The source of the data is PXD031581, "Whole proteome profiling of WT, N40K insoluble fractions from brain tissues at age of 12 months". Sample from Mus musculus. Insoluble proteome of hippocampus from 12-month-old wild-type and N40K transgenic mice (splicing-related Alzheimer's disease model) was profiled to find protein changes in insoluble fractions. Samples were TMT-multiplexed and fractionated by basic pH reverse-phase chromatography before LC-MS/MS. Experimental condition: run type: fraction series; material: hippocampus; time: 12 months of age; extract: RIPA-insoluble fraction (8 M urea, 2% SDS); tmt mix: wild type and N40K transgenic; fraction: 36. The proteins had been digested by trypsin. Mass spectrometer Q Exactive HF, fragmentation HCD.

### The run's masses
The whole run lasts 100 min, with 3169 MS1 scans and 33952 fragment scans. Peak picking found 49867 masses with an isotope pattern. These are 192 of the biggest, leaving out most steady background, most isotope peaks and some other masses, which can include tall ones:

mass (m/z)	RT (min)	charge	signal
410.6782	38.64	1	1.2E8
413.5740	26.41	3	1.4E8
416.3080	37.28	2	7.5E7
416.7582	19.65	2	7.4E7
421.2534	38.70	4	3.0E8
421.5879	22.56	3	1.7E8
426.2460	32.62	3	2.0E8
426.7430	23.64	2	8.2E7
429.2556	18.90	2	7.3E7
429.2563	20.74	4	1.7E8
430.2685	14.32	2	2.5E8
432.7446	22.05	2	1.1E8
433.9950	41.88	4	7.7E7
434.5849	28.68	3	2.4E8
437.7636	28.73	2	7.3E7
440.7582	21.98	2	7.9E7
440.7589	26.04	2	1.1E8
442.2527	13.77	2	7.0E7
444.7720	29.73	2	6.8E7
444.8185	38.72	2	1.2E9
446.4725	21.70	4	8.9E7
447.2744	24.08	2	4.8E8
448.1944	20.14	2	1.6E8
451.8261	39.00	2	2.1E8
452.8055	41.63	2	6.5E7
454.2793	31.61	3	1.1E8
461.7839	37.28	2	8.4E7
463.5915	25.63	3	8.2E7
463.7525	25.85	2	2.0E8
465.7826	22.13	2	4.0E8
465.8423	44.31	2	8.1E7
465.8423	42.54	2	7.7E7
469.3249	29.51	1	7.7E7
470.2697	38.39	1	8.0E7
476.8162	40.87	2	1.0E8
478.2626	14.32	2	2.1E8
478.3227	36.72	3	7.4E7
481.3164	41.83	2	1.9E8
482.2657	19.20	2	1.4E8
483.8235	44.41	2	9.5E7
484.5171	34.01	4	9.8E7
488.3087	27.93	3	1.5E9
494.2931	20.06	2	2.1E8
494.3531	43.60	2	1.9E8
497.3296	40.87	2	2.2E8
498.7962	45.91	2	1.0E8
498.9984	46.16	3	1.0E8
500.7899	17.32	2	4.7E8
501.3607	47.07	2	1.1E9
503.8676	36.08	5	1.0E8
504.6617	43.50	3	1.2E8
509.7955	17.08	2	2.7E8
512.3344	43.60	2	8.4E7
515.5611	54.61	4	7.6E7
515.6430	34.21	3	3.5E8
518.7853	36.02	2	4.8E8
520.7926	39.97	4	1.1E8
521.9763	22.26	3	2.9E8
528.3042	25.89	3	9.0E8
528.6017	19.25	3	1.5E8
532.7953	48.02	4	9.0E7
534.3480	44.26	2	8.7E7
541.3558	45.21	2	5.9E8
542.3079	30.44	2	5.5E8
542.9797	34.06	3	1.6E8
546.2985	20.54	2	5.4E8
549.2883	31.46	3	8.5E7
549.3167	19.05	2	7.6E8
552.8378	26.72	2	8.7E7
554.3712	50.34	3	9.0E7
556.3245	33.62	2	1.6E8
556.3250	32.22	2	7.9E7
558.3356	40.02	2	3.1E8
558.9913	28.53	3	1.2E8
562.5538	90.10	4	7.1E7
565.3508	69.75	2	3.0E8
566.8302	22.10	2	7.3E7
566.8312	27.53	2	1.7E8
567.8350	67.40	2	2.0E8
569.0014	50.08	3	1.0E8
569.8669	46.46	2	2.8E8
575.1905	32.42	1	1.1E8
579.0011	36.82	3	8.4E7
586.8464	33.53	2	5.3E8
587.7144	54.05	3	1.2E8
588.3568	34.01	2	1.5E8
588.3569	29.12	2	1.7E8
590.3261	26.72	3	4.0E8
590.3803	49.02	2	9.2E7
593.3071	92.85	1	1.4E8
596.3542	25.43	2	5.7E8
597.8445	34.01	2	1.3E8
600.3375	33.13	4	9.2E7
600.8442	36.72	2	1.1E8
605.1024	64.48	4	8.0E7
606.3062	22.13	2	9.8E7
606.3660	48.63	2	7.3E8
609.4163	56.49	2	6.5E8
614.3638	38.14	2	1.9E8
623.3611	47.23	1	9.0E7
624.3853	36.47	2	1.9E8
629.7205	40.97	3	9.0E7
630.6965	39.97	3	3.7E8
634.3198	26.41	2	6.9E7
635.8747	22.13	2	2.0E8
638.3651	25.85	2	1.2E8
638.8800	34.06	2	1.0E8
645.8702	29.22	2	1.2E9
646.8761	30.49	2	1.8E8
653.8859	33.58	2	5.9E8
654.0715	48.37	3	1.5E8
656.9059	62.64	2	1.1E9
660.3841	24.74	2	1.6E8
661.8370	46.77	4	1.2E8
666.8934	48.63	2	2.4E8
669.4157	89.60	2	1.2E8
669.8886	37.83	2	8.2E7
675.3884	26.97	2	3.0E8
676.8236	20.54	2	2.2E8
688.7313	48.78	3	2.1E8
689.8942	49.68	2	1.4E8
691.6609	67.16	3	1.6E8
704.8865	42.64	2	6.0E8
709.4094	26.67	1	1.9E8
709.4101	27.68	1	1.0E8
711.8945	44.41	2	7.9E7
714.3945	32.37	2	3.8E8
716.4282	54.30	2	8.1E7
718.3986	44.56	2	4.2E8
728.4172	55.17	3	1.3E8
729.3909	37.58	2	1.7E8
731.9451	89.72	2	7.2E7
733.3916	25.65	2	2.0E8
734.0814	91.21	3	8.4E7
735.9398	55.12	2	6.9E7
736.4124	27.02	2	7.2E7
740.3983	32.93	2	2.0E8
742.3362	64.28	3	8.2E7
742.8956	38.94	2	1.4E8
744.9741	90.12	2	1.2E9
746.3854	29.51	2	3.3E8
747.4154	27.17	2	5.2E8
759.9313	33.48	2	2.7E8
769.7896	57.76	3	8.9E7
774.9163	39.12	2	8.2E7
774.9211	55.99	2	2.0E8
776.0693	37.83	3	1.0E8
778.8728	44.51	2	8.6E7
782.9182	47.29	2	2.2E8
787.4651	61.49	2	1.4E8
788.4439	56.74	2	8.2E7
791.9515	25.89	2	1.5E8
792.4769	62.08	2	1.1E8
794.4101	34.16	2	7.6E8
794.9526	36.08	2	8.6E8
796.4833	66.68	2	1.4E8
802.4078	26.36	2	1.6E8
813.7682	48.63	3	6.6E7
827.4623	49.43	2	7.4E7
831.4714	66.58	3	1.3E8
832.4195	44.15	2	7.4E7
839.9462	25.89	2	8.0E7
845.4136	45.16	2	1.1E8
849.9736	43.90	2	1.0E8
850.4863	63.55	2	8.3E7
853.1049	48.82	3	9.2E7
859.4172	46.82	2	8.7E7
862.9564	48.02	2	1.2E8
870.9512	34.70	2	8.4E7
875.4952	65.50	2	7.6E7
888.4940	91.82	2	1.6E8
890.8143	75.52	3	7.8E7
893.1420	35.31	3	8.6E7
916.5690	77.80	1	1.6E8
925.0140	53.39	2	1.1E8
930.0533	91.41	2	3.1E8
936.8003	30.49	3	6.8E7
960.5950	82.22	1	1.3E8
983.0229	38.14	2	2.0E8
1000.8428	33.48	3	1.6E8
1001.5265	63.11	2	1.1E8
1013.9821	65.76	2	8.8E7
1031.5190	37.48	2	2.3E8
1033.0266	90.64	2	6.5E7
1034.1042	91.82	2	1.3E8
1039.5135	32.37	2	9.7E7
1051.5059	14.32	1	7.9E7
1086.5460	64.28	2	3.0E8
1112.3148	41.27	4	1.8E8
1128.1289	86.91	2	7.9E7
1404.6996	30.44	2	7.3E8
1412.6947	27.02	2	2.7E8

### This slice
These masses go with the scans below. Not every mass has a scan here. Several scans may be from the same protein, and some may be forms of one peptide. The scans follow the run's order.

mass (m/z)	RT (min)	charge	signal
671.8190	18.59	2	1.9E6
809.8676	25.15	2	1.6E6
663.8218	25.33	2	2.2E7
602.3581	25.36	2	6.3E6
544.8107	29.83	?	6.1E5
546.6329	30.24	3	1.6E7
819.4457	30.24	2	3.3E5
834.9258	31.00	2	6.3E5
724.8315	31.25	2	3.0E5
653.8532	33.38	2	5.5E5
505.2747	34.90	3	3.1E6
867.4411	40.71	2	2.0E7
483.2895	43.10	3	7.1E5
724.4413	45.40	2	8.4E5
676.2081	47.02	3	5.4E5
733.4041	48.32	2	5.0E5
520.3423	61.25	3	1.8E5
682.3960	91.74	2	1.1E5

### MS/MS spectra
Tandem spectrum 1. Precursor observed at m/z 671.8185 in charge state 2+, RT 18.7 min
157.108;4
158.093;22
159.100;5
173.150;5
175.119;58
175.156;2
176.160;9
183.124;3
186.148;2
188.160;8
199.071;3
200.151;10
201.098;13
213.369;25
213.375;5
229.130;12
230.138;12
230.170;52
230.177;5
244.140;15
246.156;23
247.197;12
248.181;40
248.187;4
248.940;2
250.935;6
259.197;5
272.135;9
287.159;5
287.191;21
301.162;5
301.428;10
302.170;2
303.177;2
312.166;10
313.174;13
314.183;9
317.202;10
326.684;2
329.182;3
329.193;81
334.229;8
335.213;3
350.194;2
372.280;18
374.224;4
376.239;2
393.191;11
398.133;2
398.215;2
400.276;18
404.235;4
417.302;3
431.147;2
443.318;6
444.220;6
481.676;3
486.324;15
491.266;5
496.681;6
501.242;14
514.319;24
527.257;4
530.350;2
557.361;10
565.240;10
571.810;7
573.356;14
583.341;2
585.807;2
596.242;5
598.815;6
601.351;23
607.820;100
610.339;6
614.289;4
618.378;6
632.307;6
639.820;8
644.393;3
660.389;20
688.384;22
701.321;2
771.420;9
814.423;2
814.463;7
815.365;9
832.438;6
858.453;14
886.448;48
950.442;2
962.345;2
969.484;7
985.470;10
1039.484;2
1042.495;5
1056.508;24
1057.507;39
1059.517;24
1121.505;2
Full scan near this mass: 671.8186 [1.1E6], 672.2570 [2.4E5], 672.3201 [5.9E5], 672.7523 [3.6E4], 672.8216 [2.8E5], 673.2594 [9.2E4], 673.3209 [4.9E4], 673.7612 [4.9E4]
Fragment ions: y(1)-H2O = 157.108, y(1)-NH3 = 158.093, y(1) = 175.119, y(2)-NH3 = 229.130, cleaved tag = 230.170, y(2) = 246.156, a(1) = 259.197, b(1) = 287.191, y(3)-CH4SO = 329.193, a(2) = 372.280, y(3) = 393.191, b(2) = 400.276, y(4)-CH4SO = 444.220, a(3) = 486.324, b(3) = 514.319, a(4) = 573.356, b(4)-H2O = 583.341, b(4) = 601.351, prec-CH4SO^2 = 639.820, a(5) = 660.389, b(5) = 688.384, b(6)-CH4SO = 771.420, b(7)-CH4SO = 886.448, b(7) = 950.442
Call: [TMT6plex]-GLNSSM[Oxidation]DM[Oxidation]AR (confidence 99%)
From: Ras/Rap GTPase-activating protein SynGAP (Syngap1, F6SEU4)

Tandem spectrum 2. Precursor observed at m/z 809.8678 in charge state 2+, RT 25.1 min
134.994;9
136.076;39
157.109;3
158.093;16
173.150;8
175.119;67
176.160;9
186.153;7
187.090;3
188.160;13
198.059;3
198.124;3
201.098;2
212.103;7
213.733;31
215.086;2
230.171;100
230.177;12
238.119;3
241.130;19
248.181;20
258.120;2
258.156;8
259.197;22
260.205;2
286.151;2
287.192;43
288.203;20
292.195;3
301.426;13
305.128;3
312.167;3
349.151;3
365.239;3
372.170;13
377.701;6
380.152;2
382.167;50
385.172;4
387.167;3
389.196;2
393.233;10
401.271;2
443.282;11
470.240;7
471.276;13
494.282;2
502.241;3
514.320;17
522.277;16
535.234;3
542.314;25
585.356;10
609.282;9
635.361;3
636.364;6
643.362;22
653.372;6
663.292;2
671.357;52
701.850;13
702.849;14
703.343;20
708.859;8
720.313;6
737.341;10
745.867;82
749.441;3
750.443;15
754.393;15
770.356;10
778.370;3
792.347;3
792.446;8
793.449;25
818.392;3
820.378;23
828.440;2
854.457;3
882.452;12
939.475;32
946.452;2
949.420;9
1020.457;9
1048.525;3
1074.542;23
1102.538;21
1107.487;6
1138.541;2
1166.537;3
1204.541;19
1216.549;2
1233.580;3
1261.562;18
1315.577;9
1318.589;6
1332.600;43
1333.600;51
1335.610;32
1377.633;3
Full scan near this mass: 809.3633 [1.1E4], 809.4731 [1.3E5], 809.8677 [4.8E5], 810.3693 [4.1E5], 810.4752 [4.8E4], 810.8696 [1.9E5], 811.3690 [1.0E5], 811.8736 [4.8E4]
Fragment ions: imm(Y) = 136.076, y(1)-H2O = 157.109, y(1)-NH3 = 158.093, y(1) = 175.119, cleaved tag = 230.171, y(2)-CH4SO = 258.156, a(1) = 259.197, b(1) = 287.192, y(2)-NH3 = 305.128, int(QGY) = 349.151, int(PSAE) = 385.172, y(3)-CH4SO = 389.196, a(3) = 443.282, b(3) = 471.276, a(4) = 514.320, b(4) = 542.314, y(5)-CH4SO = 609.282, a(5) = 643.362, b(5) = 671.357, y(6)-CH4SO = 737.341, b(6)-CH4SO = 754.393, b(6) = 818.392, b(7)-CH4SO = 882.452, b(8)-CH4SO = 939.475, b(7) = 946.452, b(9)-CH4SO = 1102.538, a(9) = 1138.541, b(9) = 1166.537, b(10)-CH4SO = 1233.580
Call: [TMT6plex]-GPSAEM[Oxidation]QGYMM[Oxidation]R (confidence 90%); or [TMT6plex]-GPSAEM[Oxidation]QGYM[Oxidation]MR (confidence 10%)
The peaks do not settle the modification site.
From: Ras/Rap GTPase-activating protein SynGAP (Syngap1, F6SEU4)

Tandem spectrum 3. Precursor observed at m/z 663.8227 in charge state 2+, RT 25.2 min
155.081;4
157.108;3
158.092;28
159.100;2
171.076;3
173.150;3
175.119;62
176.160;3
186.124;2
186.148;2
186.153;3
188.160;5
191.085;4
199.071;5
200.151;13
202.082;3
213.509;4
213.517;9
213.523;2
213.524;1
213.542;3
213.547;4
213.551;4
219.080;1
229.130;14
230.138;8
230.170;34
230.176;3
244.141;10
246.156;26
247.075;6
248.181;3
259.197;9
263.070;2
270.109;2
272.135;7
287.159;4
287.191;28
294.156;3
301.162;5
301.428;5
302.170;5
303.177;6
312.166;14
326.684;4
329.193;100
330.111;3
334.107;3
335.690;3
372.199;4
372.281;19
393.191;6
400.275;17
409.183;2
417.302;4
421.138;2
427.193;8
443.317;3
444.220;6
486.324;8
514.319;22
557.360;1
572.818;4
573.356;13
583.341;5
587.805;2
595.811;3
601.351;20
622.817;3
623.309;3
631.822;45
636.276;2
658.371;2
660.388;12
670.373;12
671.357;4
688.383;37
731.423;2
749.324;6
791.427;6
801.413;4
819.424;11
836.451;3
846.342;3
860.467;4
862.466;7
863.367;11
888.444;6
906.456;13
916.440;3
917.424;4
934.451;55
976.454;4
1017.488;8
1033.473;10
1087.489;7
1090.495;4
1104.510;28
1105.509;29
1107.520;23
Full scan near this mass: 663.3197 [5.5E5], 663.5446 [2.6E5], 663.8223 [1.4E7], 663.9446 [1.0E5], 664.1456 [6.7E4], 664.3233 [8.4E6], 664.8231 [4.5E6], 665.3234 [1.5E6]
Relative to scan 1, the neutral mass is about 15.99 Da lighter. Shared peaks include scan 1's b(1), b(2), b(3), b(4), b(5), y(1), y(2) and y(3). Moved by the same mass: that scan's b(7) to 934.451.
Fragment ions: y(1)-H2O = 157.108, y(1)-NH3 = 158.092, y(1) = 175.119, y(2)-NH3 = 229.130, cleaved tag = 230.170, y(2) = 246.156, a(1) = 259.197, b(1) = 287.191, y(3)-CH4SO = 329.193, int(SMD) = 334.107, a(2) = 372.281, y(3) = 393.191, b(2) = 400.275, int(SSMD) = 421.138, y(4)-CH4SO = 444.220, a(3) = 486.324, b(3) = 514.319, a(4) = 573.356, b(4)-H2O = 583.341, b(4) = 601.351, prec-CH4SO^2 = 631.822, a(5) = 660.388, b(5)-H2O = 670.373, b(5)-NH3 = 671.357, b(5) = 688.383, y(7)-CH4SO = 749.324, a(6) = 791.427, b(6)-H2O = 801.413, b(6) = 819.424, y(8)-CH4SO = 863.367, a(7) = 906.456, b(7)-H2O = 916.440, b(7)-NH3 = 917.424, b(7) = 934.451, y(9)-CH4SO = 976.454, b(8)-CH4SO = 1017.488
Call: [TMT6plex]-GLNSSMDM[Oxidation]AR (confidence 99%)
From: Ras/Rap GTPase-activating protein SynGAP (Syngap1, F6SEU4)

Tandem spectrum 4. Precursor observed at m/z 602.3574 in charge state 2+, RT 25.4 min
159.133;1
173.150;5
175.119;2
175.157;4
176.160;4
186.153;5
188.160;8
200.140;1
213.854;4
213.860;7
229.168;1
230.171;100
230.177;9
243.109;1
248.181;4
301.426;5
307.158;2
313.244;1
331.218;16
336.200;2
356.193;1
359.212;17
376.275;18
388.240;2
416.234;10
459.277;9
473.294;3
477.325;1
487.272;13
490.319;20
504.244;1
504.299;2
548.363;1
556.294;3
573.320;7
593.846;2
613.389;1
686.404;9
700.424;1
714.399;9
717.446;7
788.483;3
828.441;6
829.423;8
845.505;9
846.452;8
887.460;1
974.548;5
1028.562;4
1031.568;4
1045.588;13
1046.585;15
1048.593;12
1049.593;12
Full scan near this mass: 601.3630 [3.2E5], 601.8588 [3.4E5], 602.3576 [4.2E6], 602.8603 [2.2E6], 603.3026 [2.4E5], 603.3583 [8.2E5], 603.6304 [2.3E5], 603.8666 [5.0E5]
Fragment ions: cleaved tag = 230.171, int(GAN) = 243.109, a(1) = 331.218, int(GANI) = 356.193, b(1) = 359.212, y(1) = 376.275, a(2) = 388.240, b(2) = 416.234, a(3) = 459.277, y(2)-NH3 = 473.294, b(3) = 487.272, y(2) = 490.319, prec-NH3^2 = 593.846, a(5) = 686.404, y(4)-NH3 = 700.424, b(5) = 714.399, y(4) = 717.446, y(5) = 788.483, b(6) = 828.441, y(6) = 845.505
Call: [TMT6plex]-EGANINK[TMT6plex] (confidence 99%)
From: Kinesin-like protein KIF1A (Kif1a, P33173) (or a close relative)

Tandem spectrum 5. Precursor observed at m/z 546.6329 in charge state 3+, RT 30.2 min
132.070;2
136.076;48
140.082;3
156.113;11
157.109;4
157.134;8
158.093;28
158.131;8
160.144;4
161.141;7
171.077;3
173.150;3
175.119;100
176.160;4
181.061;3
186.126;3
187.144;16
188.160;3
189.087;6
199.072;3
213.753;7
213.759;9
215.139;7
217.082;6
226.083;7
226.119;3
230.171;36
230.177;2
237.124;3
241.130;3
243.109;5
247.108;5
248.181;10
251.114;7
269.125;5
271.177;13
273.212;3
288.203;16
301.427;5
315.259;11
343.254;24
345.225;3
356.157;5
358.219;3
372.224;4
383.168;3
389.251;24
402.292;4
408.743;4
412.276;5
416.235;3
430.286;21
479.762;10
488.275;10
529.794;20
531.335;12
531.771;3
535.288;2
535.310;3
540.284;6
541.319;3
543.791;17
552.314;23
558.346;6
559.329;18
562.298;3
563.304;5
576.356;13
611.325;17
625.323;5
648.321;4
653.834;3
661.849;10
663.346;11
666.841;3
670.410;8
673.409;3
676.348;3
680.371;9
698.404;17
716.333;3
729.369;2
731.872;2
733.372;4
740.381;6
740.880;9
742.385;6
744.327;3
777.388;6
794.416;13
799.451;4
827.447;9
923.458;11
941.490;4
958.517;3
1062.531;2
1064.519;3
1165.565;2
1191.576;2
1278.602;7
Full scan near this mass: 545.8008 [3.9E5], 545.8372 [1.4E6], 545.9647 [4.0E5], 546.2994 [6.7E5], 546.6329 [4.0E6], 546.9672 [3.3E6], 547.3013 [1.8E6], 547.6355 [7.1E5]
Fragment ions: imm(Y) = 136.076, y(1)-H2O = 157.109, y(1)-NH3 = 158.093, y(1) = 175.119, y(3)-H2O^2 = 186.126, int(TL-CO) = 187.144, int(SE-CO) = 189.087, int(SE-H2O) = 199.072, int(TL) = 215.139, int(SE) = 217.082, cleaved tag = 230.171, int(NQ) = 243.109, y(2)-NH3 = 271.177, y(2) = 288.203, a(1) = 315.259, b(1) = 343.254, b(4)^2 = 358.219, y(3)-NH3 = 372.224, y(3) = 389.251, a(2) = 402.292, b(2)-H2O = 412.276, b(2) = 430.286, b(6)^2 = 479.762, a(3) = 531.335, y(8)-NH3^2 = 531.771, y(4)-NH3 = 535.288, y(8)^2 = 540.284, b(3)-H2O = 541.319, b(7)^2 = 543.791, y(4) = 552.314, b(3) = 559.329, b(8)^2 = 625.323, y(10)^2 = 648.321, y(5)-NH3 = 663.346, b(9)-H2O^2 = 666.841, y(5) = 680.371, b(4)-NH3 = 698.404, y(6)-NH3 = 777.388, y(6) = 794.416, b(5)-NH3 = 827.447, y(7) = 923.458, b(6)-NH3 = 941.490, b(6) = 958.517, y(8)-NH3 = 1062.531, y(9)-NH3 = 1191.576, y(10)-NH3 = 1278.602
Call: [TMT6plex]-LSERENQYTLR (confidence 99%)
From: Laminin subunit alpha-4 (Lama4, P97927)

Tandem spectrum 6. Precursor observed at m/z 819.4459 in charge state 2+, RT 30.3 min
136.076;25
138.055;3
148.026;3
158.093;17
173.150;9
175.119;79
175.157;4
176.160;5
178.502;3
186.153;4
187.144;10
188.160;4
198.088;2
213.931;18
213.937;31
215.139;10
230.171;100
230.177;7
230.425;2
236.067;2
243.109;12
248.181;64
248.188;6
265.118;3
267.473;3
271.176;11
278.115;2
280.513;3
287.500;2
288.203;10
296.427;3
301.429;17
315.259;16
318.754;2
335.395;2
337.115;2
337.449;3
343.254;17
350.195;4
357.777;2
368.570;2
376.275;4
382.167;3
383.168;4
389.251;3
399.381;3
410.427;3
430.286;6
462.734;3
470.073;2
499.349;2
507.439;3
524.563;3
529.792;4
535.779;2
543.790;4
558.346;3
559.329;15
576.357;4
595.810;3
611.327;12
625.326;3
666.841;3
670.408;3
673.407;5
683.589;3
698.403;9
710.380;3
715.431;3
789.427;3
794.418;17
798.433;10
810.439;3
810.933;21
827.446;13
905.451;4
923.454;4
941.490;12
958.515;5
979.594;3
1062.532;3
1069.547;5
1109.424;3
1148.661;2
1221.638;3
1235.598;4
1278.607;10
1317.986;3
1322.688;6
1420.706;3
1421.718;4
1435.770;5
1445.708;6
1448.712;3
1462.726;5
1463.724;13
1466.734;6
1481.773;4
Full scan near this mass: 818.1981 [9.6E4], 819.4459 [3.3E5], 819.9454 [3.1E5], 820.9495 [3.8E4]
The same neutral mass as scan 5, at another charge and at about the same time. Shared peaks include that scan's b(6), b(7)^2, b(8)^2, y(1), y(2), y(3), y(6) and y(7).
Fragment ions: imm(Y) = 136.076, y(1)-NH3 = 158.093, y(1) = 175.119, cleaved tag = 230.171, y(2)-NH3 = 271.176, y(2) = 288.203, a(1) = 315.259, b(1) = 343.254, y(3) = 389.251, b(2) = 430.286, b(7)^2 = 543.790, b(3) = 559.329, b(8)^2 = 625.326, b(9)-H2O^2 = 666.841, b(4)-NH3 = 698.403, b(4) = 715.431, y(6) = 794.418, prec-H2O^2 = 810.439, prec-NH3^2 = 810.933, b(5)-NH3 = 827.446, y(7)-H2O = 905.451, y(7) = 923.454, b(6)-NH3 = 941.490, b(6) = 958.515, y(8)-NH3 = 1062.532, b(7)-NH3 = 1069.547, y(10)-NH3 = 1278.607
Call: [TMT6plex]-LSERENQYTLR (confidence 99%)
From: Laminin subunit alpha-4 (Lama4, P97927)

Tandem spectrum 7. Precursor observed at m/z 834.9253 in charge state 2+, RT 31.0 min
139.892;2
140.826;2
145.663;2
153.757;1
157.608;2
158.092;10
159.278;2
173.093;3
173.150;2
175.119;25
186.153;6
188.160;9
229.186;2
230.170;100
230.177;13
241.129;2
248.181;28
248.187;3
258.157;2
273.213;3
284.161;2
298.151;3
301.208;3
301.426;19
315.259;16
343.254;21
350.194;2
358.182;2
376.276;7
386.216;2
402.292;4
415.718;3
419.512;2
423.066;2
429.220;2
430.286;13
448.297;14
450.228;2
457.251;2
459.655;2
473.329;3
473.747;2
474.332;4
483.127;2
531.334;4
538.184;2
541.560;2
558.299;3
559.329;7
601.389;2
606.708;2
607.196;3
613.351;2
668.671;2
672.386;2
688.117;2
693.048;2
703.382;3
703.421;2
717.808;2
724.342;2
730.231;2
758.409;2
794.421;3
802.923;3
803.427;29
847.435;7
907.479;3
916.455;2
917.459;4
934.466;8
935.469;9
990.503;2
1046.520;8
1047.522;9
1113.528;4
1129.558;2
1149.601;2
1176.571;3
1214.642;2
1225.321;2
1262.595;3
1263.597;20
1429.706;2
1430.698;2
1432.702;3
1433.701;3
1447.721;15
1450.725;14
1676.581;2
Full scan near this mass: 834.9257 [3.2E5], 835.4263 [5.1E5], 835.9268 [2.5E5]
Fragment ions: y(1)-NH3 = 158.092, y(1) = 175.119, cleaved tag = 230.170, y(2)-CH4SO = 258.157, a(1) = 315.259, b(1) = 343.254, y(4)-CH4SO = 386.216, a(2) = 402.292, b(2) = 430.286, y(5)-CH4SO = 457.251, a(3) = 531.334, y(6)-CH4SO = 558.299, b(3) = 559.329, b(5) = 703.382, prec-CH4SO^2 = 802.923, b(7) = 847.435, b(8)-H2O = 916.455, b(8) = 934.466, b(8) iso1 = 935.469, y(12)-CH4SO = 1046.520, y(12)-CH4SO iso1 = 1047.522, y(14)-CH4SO = 1262.595
Call: [TMT6plex]-LSQ[Deamidated]GSGSSITAAGM[Oxidation]R (confidence 99%)
From: Ras/Rap GTPase-activating protein SynGAP (Syngap1, F6SEU4)

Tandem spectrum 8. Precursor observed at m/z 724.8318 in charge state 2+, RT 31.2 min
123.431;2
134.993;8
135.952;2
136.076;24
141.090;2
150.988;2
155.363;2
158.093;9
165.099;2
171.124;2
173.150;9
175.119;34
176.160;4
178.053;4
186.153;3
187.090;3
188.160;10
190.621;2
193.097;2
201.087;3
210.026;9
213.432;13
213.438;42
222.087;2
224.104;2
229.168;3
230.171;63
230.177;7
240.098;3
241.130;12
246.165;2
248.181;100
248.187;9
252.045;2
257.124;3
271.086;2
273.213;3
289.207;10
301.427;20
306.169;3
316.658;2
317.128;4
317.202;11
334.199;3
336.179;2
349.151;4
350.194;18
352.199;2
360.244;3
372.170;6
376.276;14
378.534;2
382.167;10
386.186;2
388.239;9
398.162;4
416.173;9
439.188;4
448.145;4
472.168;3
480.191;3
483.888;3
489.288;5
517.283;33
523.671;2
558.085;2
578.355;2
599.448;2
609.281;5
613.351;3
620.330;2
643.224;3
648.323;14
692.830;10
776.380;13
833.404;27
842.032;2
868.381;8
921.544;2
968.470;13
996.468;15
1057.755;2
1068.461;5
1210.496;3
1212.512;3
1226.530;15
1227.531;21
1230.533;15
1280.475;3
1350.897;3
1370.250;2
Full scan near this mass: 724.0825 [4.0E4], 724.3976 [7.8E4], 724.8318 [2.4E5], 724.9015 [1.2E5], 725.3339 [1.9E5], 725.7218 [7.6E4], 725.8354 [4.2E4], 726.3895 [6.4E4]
Against scan 2, this peptide measures about 170.07 Da lighter. Recurring here: scan 2's y(1). Moved by the same mass: scan 2's b(6) to 648.323 (b(4) here), b(7) to 776.380 (b(5) here), b(9) to 996.468 (b(7) here).
Fragment ions: imm(Y) = 136.076, y(1)-NH3 = 158.093, y(1) = 175.119, cleaved tag = 230.171, a(1) = 289.207, int(MQG) = 317.128, b(1) = 317.202, int(QGY) = 349.151, a(2) = 360.244, b(2) = 388.239, int(MQGY) = 480.191, a(3) = 489.288, b(3) = 517.283, y(5)-CH4SO = 609.281, a(4) = 620.330, b(4) = 648.323, prec-CH4SO^2 = 692.830, b(5) = 776.380, b(6) = 833.404, y(7)-CH4SO = 868.381, a(7) = 968.470, b(7) = 996.468, y(9)-CH4SO = 1068.461
Call: [TMT6plex]-SAEMQGYMM[Oxidation]R (confidence 55%); or [TMT6plex]-SAEMQGYM[Oxidation]MR (confidence 45%)
The peaks do not settle the modification site.
From: Ras/Rap GTPase-activating protein SynGAP (Syngap1, F6SEU4)

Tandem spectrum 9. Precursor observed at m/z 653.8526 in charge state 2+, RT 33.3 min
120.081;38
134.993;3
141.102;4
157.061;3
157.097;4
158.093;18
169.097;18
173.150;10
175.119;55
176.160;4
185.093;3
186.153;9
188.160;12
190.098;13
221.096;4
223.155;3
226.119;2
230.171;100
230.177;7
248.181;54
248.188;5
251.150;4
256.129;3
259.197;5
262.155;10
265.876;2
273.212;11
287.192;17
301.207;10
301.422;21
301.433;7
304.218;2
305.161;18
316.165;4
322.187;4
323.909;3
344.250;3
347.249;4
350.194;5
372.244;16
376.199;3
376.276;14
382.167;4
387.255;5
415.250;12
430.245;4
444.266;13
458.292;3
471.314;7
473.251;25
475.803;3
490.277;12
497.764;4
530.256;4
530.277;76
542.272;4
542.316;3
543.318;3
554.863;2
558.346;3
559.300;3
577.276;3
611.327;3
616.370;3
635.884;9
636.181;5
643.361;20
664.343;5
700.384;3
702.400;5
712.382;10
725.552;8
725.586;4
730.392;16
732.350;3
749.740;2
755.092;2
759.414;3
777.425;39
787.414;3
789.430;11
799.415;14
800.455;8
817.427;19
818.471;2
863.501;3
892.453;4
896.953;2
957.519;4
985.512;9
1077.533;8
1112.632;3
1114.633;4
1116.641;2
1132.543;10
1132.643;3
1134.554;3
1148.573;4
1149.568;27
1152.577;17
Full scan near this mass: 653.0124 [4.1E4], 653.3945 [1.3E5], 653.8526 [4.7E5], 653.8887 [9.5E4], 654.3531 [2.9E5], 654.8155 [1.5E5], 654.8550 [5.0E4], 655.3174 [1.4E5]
Fragment ions: imm(F) = 120.081, int(PA-CO) = 141.102, int(SP-CO) = 157.097, y(1)-NH3 = 158.093, int(PA) = 169.097, y(1) = 175.119, int(SP) = 185.093, cleaved tag = 230.171, int(SPA) = 256.129, a(1) = 259.197, b(1) = 287.192, y(2)-NH3 = 305.161, int(PAF) = 316.165, y(2) = 322.187, y(3)-NH3 = 376.199, a(2) = 387.255, b(2) = 415.250, y(4)-NH3 = 473.251, y(4) = 490.277, b(3) = 530.277, y(5)-H2O = 559.300, b(4) = 643.361, y(6) = 664.343, a(5) = 702.400, b(5)-H2O = 712.382, b(5) = 730.392, y(7)-H2O = 759.414, y(7) = 777.425, a(6) = 789.430, b(6)-H2O = 799.415, b(6) = 817.427, y(8) = 892.453, a(8) = 957.519, b(8) = 985.512
Call: [TMT6plex]-GQDLSSPAFR (confidence 99%)
From: Thrombospondin-1 (Thbs1, P35441)

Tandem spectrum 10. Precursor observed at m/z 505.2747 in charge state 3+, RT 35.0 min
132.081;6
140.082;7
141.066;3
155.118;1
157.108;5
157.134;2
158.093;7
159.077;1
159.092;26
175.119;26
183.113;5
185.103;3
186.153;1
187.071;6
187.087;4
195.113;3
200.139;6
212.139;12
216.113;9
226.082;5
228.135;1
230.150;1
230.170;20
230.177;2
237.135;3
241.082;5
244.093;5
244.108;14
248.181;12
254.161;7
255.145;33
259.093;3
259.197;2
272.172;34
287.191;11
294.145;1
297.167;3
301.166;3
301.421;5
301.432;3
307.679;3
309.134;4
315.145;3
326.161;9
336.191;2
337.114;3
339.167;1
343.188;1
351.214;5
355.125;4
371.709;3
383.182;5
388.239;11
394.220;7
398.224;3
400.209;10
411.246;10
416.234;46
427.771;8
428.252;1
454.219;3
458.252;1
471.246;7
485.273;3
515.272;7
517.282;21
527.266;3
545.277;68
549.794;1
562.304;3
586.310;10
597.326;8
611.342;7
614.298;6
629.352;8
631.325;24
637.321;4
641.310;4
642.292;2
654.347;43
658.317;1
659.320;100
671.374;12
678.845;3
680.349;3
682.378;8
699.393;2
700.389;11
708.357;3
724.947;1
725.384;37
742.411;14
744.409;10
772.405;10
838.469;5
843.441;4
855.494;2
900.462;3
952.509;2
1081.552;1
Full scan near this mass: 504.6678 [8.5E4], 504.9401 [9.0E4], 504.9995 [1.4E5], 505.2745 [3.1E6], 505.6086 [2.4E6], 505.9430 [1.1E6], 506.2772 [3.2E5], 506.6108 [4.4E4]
Fragment ions: y(1)-H2O = 157.108, y(1)-NH3 = 158.093, imm(W) = 159.092, y(1) = 175.119, int(NL-CO) = 200.139, int(GW-CO) = 216.113, int(EN-H2O) = 226.082, int(NL) = 228.135, cleaved tag = 230.170, int(EE-H2O) = 241.082, int(EN) = 244.093, int(GW) = 244.108, y(2)-H2O = 254.161, y(2)-NH3 = 255.145, int(EE) = 259.093, a(1) = 259.197, y(2) = 272.172, b(1) = 287.191, y(4)^2 = 307.679, int(AGW) = 315.145, y(5)^2 = 336.191, int(WR) = 343.188, y(6)^2 = 371.709, a(2) = 388.239, b(2)-H2O = 398.224, int(GWR) = 400.209, y(3)-NH3 = 411.246, b(2) = 416.234, y(7)^2 = 428.252, int(AGWR) = 471.246, y(8)^2 = 485.273, a(3) = 517.282, b(3)-H2O = 527.266, b(3) = 545.277, y(9)^2 = 549.794, y(4)-NH3 = 597.326, a(4) = 631.325, b(4)-H2O = 641.310, b(4)-NH3 = 642.292, y(5)-NH3 = 654.347, b(4) = 659.320, y(5) = 671.374, y(6)-NH3 = 725.384, y(6) = 742.411, a(5) = 744.409, b(5) = 772.405, y(7)-NH3 = 838.469, b(6) = 843.441, y(7) = 855.494, b(7) = 900.462, y(8)-NH3 = 952.509, y(9)-NH3 = 1081.552
Call: [TMT6plex]-GEENLAGWRPR (confidence 99%)
From: Kinesin-like protein KIF1A (Kif1a, P33173) (or a close relative)

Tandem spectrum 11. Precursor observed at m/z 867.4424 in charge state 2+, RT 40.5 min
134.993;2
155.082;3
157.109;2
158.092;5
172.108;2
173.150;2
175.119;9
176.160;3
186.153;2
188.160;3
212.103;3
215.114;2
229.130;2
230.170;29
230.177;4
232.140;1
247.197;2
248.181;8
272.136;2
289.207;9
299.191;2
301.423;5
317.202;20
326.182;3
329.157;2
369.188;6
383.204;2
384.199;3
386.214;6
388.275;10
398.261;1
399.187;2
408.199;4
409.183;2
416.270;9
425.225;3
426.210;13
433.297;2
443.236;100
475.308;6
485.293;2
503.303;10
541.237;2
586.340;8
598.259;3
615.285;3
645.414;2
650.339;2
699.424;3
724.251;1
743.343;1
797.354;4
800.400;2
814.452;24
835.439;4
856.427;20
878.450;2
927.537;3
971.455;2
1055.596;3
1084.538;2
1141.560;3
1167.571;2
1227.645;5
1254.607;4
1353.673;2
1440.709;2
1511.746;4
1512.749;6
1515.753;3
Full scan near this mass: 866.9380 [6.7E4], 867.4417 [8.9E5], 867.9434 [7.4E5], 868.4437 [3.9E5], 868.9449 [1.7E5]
Fragment ions: int(GP) = 155.082, y(1)-H2O = 157.109, y(1)-NH3 = 158.092, y(1) = 175.119, int(GPG) = 212.103, y(2)-NH3 = 215.114, cleaved tag = 230.170, y(2) = 232.140, y(3)-NH3 = 272.136, a(1) = 289.207, b(1) = 317.202, y(4)-NH3 = 369.188, y(4) = 386.214, a(2) = 388.275, b(2)-H2O = 398.261, b(2) = 416.270, y(5)-NH3 = 426.210, y(5) = 443.236, a(3) = 475.308, b(3)-H2O = 485.293, b(3) = 503.303, y(6)-NH3 = 541.237, b(4)-CH4SO = 586.340, y(7)-NH3 = 598.259, y(7) = 615.285, b(4) = 650.339, b(5)-CH4SO = 699.424, y(8) = 743.343, b(6)-CH4SO = 814.452, prec-CH4SO^2 = 835.439, y(9) = 856.427, b(6) = 878.450, b(7)-CH4SO = 927.537, y(10) = 971.455, b(8)-CH4SO = 1055.596, y(11) = 1084.538, y(12)-CH4SO = 1167.571, b(10)-CH4SO = 1227.645, y(13)-CH4SO = 1254.607, y(14)-CH4SO = 1353.673
Call: [TMT6plex]-SVSM[Oxidation]LDLQGDGPGGR (confidence 99%)
From: Ras/Rap GTPase-activating protein SynGAP (Syngap1, F6SEU4)

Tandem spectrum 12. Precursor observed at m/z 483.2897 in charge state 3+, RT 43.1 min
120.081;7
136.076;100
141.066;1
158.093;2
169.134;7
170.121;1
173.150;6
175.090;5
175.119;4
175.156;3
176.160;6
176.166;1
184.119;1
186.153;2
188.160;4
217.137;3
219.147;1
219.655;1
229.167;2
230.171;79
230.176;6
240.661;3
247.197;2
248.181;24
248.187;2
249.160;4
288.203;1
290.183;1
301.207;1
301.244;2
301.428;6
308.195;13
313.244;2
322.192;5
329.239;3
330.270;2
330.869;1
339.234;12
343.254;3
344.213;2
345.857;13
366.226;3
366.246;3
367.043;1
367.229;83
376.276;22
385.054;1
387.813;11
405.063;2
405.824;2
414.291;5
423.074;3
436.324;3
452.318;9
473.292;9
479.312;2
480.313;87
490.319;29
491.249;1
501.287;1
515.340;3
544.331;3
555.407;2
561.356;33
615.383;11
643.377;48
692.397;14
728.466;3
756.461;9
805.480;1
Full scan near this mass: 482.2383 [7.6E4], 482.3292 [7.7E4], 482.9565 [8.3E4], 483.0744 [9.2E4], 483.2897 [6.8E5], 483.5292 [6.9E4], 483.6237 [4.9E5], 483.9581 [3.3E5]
Fragment ions: imm(Y) = 136.076, b(1)^2 = 184.119, cleaved tag = 230.171, b(2)^2 = 240.661, b(3)^2 = 322.192, a(1) = 339.234, b(1) = 367.229, y(1) = 376.276, a(2) = 452.318, y(2)-NH3 = 473.292, b(2) = 480.313, y(2) = 490.319, y(3)-NH3 = 544.331, y(3) = 561.356, a(3) = 615.383, b(3) = 643.377, y(4) = 692.397, a(4) = 728.466, b(4) = 756.461, y(5) = 805.480
Call: [TMT6plex]-HLYLMANK[TMT6plex] (confidence 99%)
From: Threonine synthase-like 1 (Thnsl1, Q8BH55)

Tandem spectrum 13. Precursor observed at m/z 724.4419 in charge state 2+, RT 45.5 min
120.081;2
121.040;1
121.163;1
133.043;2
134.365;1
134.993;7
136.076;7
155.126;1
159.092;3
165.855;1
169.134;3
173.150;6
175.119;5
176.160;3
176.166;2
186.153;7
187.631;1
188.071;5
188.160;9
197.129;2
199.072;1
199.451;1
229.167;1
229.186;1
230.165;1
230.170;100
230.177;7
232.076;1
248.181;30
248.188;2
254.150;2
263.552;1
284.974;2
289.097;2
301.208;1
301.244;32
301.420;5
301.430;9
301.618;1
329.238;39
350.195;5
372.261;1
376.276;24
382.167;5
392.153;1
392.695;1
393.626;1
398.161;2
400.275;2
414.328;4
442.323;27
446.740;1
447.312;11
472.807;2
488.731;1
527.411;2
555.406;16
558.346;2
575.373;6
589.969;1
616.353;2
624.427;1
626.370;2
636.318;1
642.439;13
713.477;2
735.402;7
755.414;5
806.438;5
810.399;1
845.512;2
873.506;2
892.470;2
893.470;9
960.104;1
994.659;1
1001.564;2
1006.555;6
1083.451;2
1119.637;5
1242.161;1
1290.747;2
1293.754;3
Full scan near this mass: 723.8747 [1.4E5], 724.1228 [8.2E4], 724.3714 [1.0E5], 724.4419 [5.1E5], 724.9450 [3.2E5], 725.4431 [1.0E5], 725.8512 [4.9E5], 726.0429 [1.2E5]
Fragment ions: imm(C(cam)) = 133.043, cleaved tag = 230.170, int(AC[Carbamidomethyl]) = 232.076, int(C[Carbamidomethyl]Q) = 289.097, a(1) = 301.244, b(1) = 329.238, y(1) = 376.276, a(2) = 414.328, b(2) = 442.323, y(2) = 447.312, a(3) = 527.411, b(3) = 555.406, y(3)-NH3 = 558.346, y(3) = 575.373, b(4)-H2O = 624.427, b(4) = 642.439, b(5) = 713.477, y(4) = 735.402, y(5) = 806.438, a(6) = 845.512, b(6) = 873.506, y(6) = 893.470, b(7) = 1001.564, y(7) = 1006.555, y(8) = 1119.637
Call: [TMT6plex]-VLLSAC[Carbamidomethyl]QAK[TMT6plex] (confidence 99%)
From: Ankyrin repeat domain-containing protein 34B (Ankrd34b, Q3UUF8)

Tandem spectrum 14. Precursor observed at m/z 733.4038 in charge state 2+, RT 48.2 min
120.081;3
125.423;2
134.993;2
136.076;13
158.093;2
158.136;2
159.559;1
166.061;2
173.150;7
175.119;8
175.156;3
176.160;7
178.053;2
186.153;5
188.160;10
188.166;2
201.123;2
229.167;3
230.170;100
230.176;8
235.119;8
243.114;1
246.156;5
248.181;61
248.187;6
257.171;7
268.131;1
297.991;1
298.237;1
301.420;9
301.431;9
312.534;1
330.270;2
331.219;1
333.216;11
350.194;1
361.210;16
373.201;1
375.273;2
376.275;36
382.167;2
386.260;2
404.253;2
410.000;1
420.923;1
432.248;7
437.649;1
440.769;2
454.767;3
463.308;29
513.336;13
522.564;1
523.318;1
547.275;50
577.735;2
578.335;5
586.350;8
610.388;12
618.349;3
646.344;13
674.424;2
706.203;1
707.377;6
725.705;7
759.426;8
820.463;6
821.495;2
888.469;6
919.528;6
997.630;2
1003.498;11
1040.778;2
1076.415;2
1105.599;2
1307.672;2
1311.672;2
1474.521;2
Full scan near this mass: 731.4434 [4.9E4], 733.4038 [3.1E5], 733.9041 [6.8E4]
Fragment ions: cleaved tag = 230.170, a(1) = 333.216, b(1) = 361.210, y(1) = 376.275, a(2) = 404.253, b(2) = 432.248, y(2) = 463.308, b(3) = 547.275, y(3) = 578.335, a(4) = 618.349, b(4) = 646.344, y(4) = 707.377, b(5) = 759.426, y(5) = 820.463, b(6) = 888.469, y(6) = 919.528, b(7) = 1003.498, y(8) = 1105.599
Call: [TMT6plex]-MADVLEDSK[TMT6plex] (confidence 99%)
From: V-type proton ATPase subunit C 1 (Atp6v1c1, Q9Z1G3)

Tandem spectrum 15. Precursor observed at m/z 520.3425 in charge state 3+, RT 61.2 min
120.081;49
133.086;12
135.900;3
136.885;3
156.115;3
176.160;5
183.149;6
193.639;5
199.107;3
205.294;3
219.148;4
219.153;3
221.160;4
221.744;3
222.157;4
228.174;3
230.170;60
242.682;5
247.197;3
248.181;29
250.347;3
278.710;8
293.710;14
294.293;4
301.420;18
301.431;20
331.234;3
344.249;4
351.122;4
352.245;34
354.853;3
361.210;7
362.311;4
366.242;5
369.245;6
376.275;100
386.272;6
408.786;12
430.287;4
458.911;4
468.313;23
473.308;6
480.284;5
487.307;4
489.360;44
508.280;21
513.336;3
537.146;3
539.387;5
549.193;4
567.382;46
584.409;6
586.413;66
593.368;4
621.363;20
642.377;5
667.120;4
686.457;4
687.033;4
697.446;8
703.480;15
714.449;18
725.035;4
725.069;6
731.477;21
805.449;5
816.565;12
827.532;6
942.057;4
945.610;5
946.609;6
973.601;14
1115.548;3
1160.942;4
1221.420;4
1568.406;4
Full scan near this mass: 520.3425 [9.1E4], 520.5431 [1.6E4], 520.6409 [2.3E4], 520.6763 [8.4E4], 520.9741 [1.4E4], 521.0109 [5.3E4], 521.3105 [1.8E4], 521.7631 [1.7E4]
Fragment ions: imm(F) = 120.081, b(1)^2 = 193.639, cleaved tag = 230.170, y(3)^2 = 293.710, b(4)^2 = 366.242, y(1) = 376.275, b(1) = 386.272, b(2)-NH3 = 468.313, b(6)^2 = 487.307, y(2) = 489.360, b(3)-NH3 = 567.382, b(3) = 584.409, y(3) = 586.413, y(4)-H2O = 697.446, a(4) = 703.480, b(4)-NH3 = 714.449, b(4) = 731.477, b(5)-NH3 = 827.532, a(6) = 945.610, a(6) iso1 = 946.609, b(6) = 973.601
Call: [TMT6plex]-RVVFLEPLK[TMT6plex] (confidence 99%)
From: Amphoterin-induced protein 2 (Amigo2, Q80ZD9)

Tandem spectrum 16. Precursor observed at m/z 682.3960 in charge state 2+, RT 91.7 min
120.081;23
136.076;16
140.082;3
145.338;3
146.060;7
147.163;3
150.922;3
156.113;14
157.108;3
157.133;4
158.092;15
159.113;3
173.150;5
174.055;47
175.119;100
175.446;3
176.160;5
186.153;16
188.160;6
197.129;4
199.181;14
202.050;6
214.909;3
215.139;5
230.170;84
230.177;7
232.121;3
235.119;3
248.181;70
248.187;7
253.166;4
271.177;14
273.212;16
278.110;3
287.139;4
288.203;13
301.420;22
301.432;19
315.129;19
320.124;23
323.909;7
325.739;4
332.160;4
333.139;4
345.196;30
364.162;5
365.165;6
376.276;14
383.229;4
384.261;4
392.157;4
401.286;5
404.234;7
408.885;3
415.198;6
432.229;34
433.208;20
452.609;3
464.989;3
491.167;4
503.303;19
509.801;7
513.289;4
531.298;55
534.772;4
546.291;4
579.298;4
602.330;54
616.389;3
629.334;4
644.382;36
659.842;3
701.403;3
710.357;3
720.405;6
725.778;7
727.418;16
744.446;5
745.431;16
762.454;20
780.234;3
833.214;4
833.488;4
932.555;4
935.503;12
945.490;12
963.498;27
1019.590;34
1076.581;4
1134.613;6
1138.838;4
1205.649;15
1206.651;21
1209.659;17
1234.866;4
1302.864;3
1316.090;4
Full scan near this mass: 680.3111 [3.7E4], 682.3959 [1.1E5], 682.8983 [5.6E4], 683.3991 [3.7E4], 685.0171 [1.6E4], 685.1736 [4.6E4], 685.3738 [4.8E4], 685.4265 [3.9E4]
Fragment ions: y(1)-H2O = 157.108, y(1)-NH3 = 158.092, y(1) = 175.119, int(LT-H2O) = 197.129, int(LT) = 215.139, cleaved tag = 230.170, y(2)-NH3 = 271.177, y(2) = 288.203, int(TW[Dioxidation]) = 320.124, int(W[Dioxidation]L) = 332.160, b(1) = 345.196, y(3)-NH3 = 384.261, y(3) = 401.286, a(2) = 404.234, int(LTW[Dioxidation]-H2O) = 415.198, b(2) = 432.229, int(LTW[Dioxidation]) = 433.208, a(3) = 503.303, b(3)-H2O = 513.289, b(3) = 531.298, int(LTW[Dioxidation]L) = 546.291, y(4)-NH3 = 602.330, a(4) = 616.389, b(4) = 644.382, y(5) = 720.405, b(5)-H2O = 727.418, b(5) = 745.431, y(6) = 833.488, y(7) = 932.555, a(6) = 935.503, b(6)-H2O = 945.490, b(6) = 963.498, y(8) = 1019.590, b(7) = 1076.581
Call: [TMT6plex]-DSVLTW[Dioxidation]LLR (confidence 90%)
From: Kinesin-like protein KIF1A (Kif1a, P33173) (or a close relative)

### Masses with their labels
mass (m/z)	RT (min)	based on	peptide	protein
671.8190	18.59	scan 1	[TMT6plex]-GLNSSM[Oxidation]DM[Oxidation]AR	Syngap1
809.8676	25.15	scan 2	[TMT6plex]-GPSAEM[Oxidation]QGYMM[Oxidation]R (site uncertain)	Syngap1
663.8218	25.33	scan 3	[TMT6plex]-GLNSSMDM[Oxidation]AR	Syngap1
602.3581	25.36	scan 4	[TMT6plex]-EGANINK[TMT6plex]	Kif1a (or a close relative)
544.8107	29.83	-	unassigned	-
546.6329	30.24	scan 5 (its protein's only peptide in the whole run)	[TMT6plex]-LSERENQYTLR	Lama4 (rests on one peptide)
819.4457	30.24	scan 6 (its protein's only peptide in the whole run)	[TMT6plex]-LSERENQYTLR	Lama4 (rests on one peptide)
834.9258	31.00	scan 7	[TMT6plex]-LSQ[Deamidated]GSGSSITAAGM[Oxidation]R	Syngap1
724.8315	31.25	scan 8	[TMT6plex]-SAEMQGYMM[Oxidation]R (site uncertain)	Syngap1
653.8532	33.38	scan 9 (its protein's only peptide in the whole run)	[TMT6plex]-GQDLSSPAFR	Thbs1 (rests on one peptide)
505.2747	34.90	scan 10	[TMT6plex]-GEENLAGWRPR	Kif1a (or a close relative)
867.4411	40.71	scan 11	[TMT6plex]-SVSM[Oxidation]LDLQGDGPGGR	Syngap1
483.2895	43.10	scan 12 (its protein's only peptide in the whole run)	[TMT6plex]-HLYLMANK[TMT6plex]	Thnsl1 (rests on one peptide)
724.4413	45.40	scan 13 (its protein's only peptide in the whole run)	[TMT6plex]-VLLSAC[Carbamidomethyl]QAK[TMT6plex]	Ankrd34b (rests on one peptide)
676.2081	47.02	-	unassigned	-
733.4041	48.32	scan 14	[TMT6plex]-MADVLEDSK[TMT6plex]	Atp6v1c1
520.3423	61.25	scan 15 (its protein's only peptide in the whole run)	[TMT6plex]-RVVFLEPLK[TMT6plex]	Amigo2 (rests on one peptide)
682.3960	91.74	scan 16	[TMT6plex]-DSVLTW[Dioxidation]LLR	Kif1a (or a close relative)

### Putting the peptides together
- Scans 1, 2, 3, 7, 8 and 11: 5 peptides of Ras/Rap GTPase-activating protein SynGAP (Syngap1, F6SEU4). These scans cover residues 750-761, 776-785, 840-854 and 891-905 of its 1340 residues.
- Scans 4, 10 and 16: 3 peptides of Kinesin-like protein KIF1A (Kif1a, P33173). These scans cover residues 267-273, 308-316 and 1362-1372 of its 1695 residues. Each could also come from a close relative.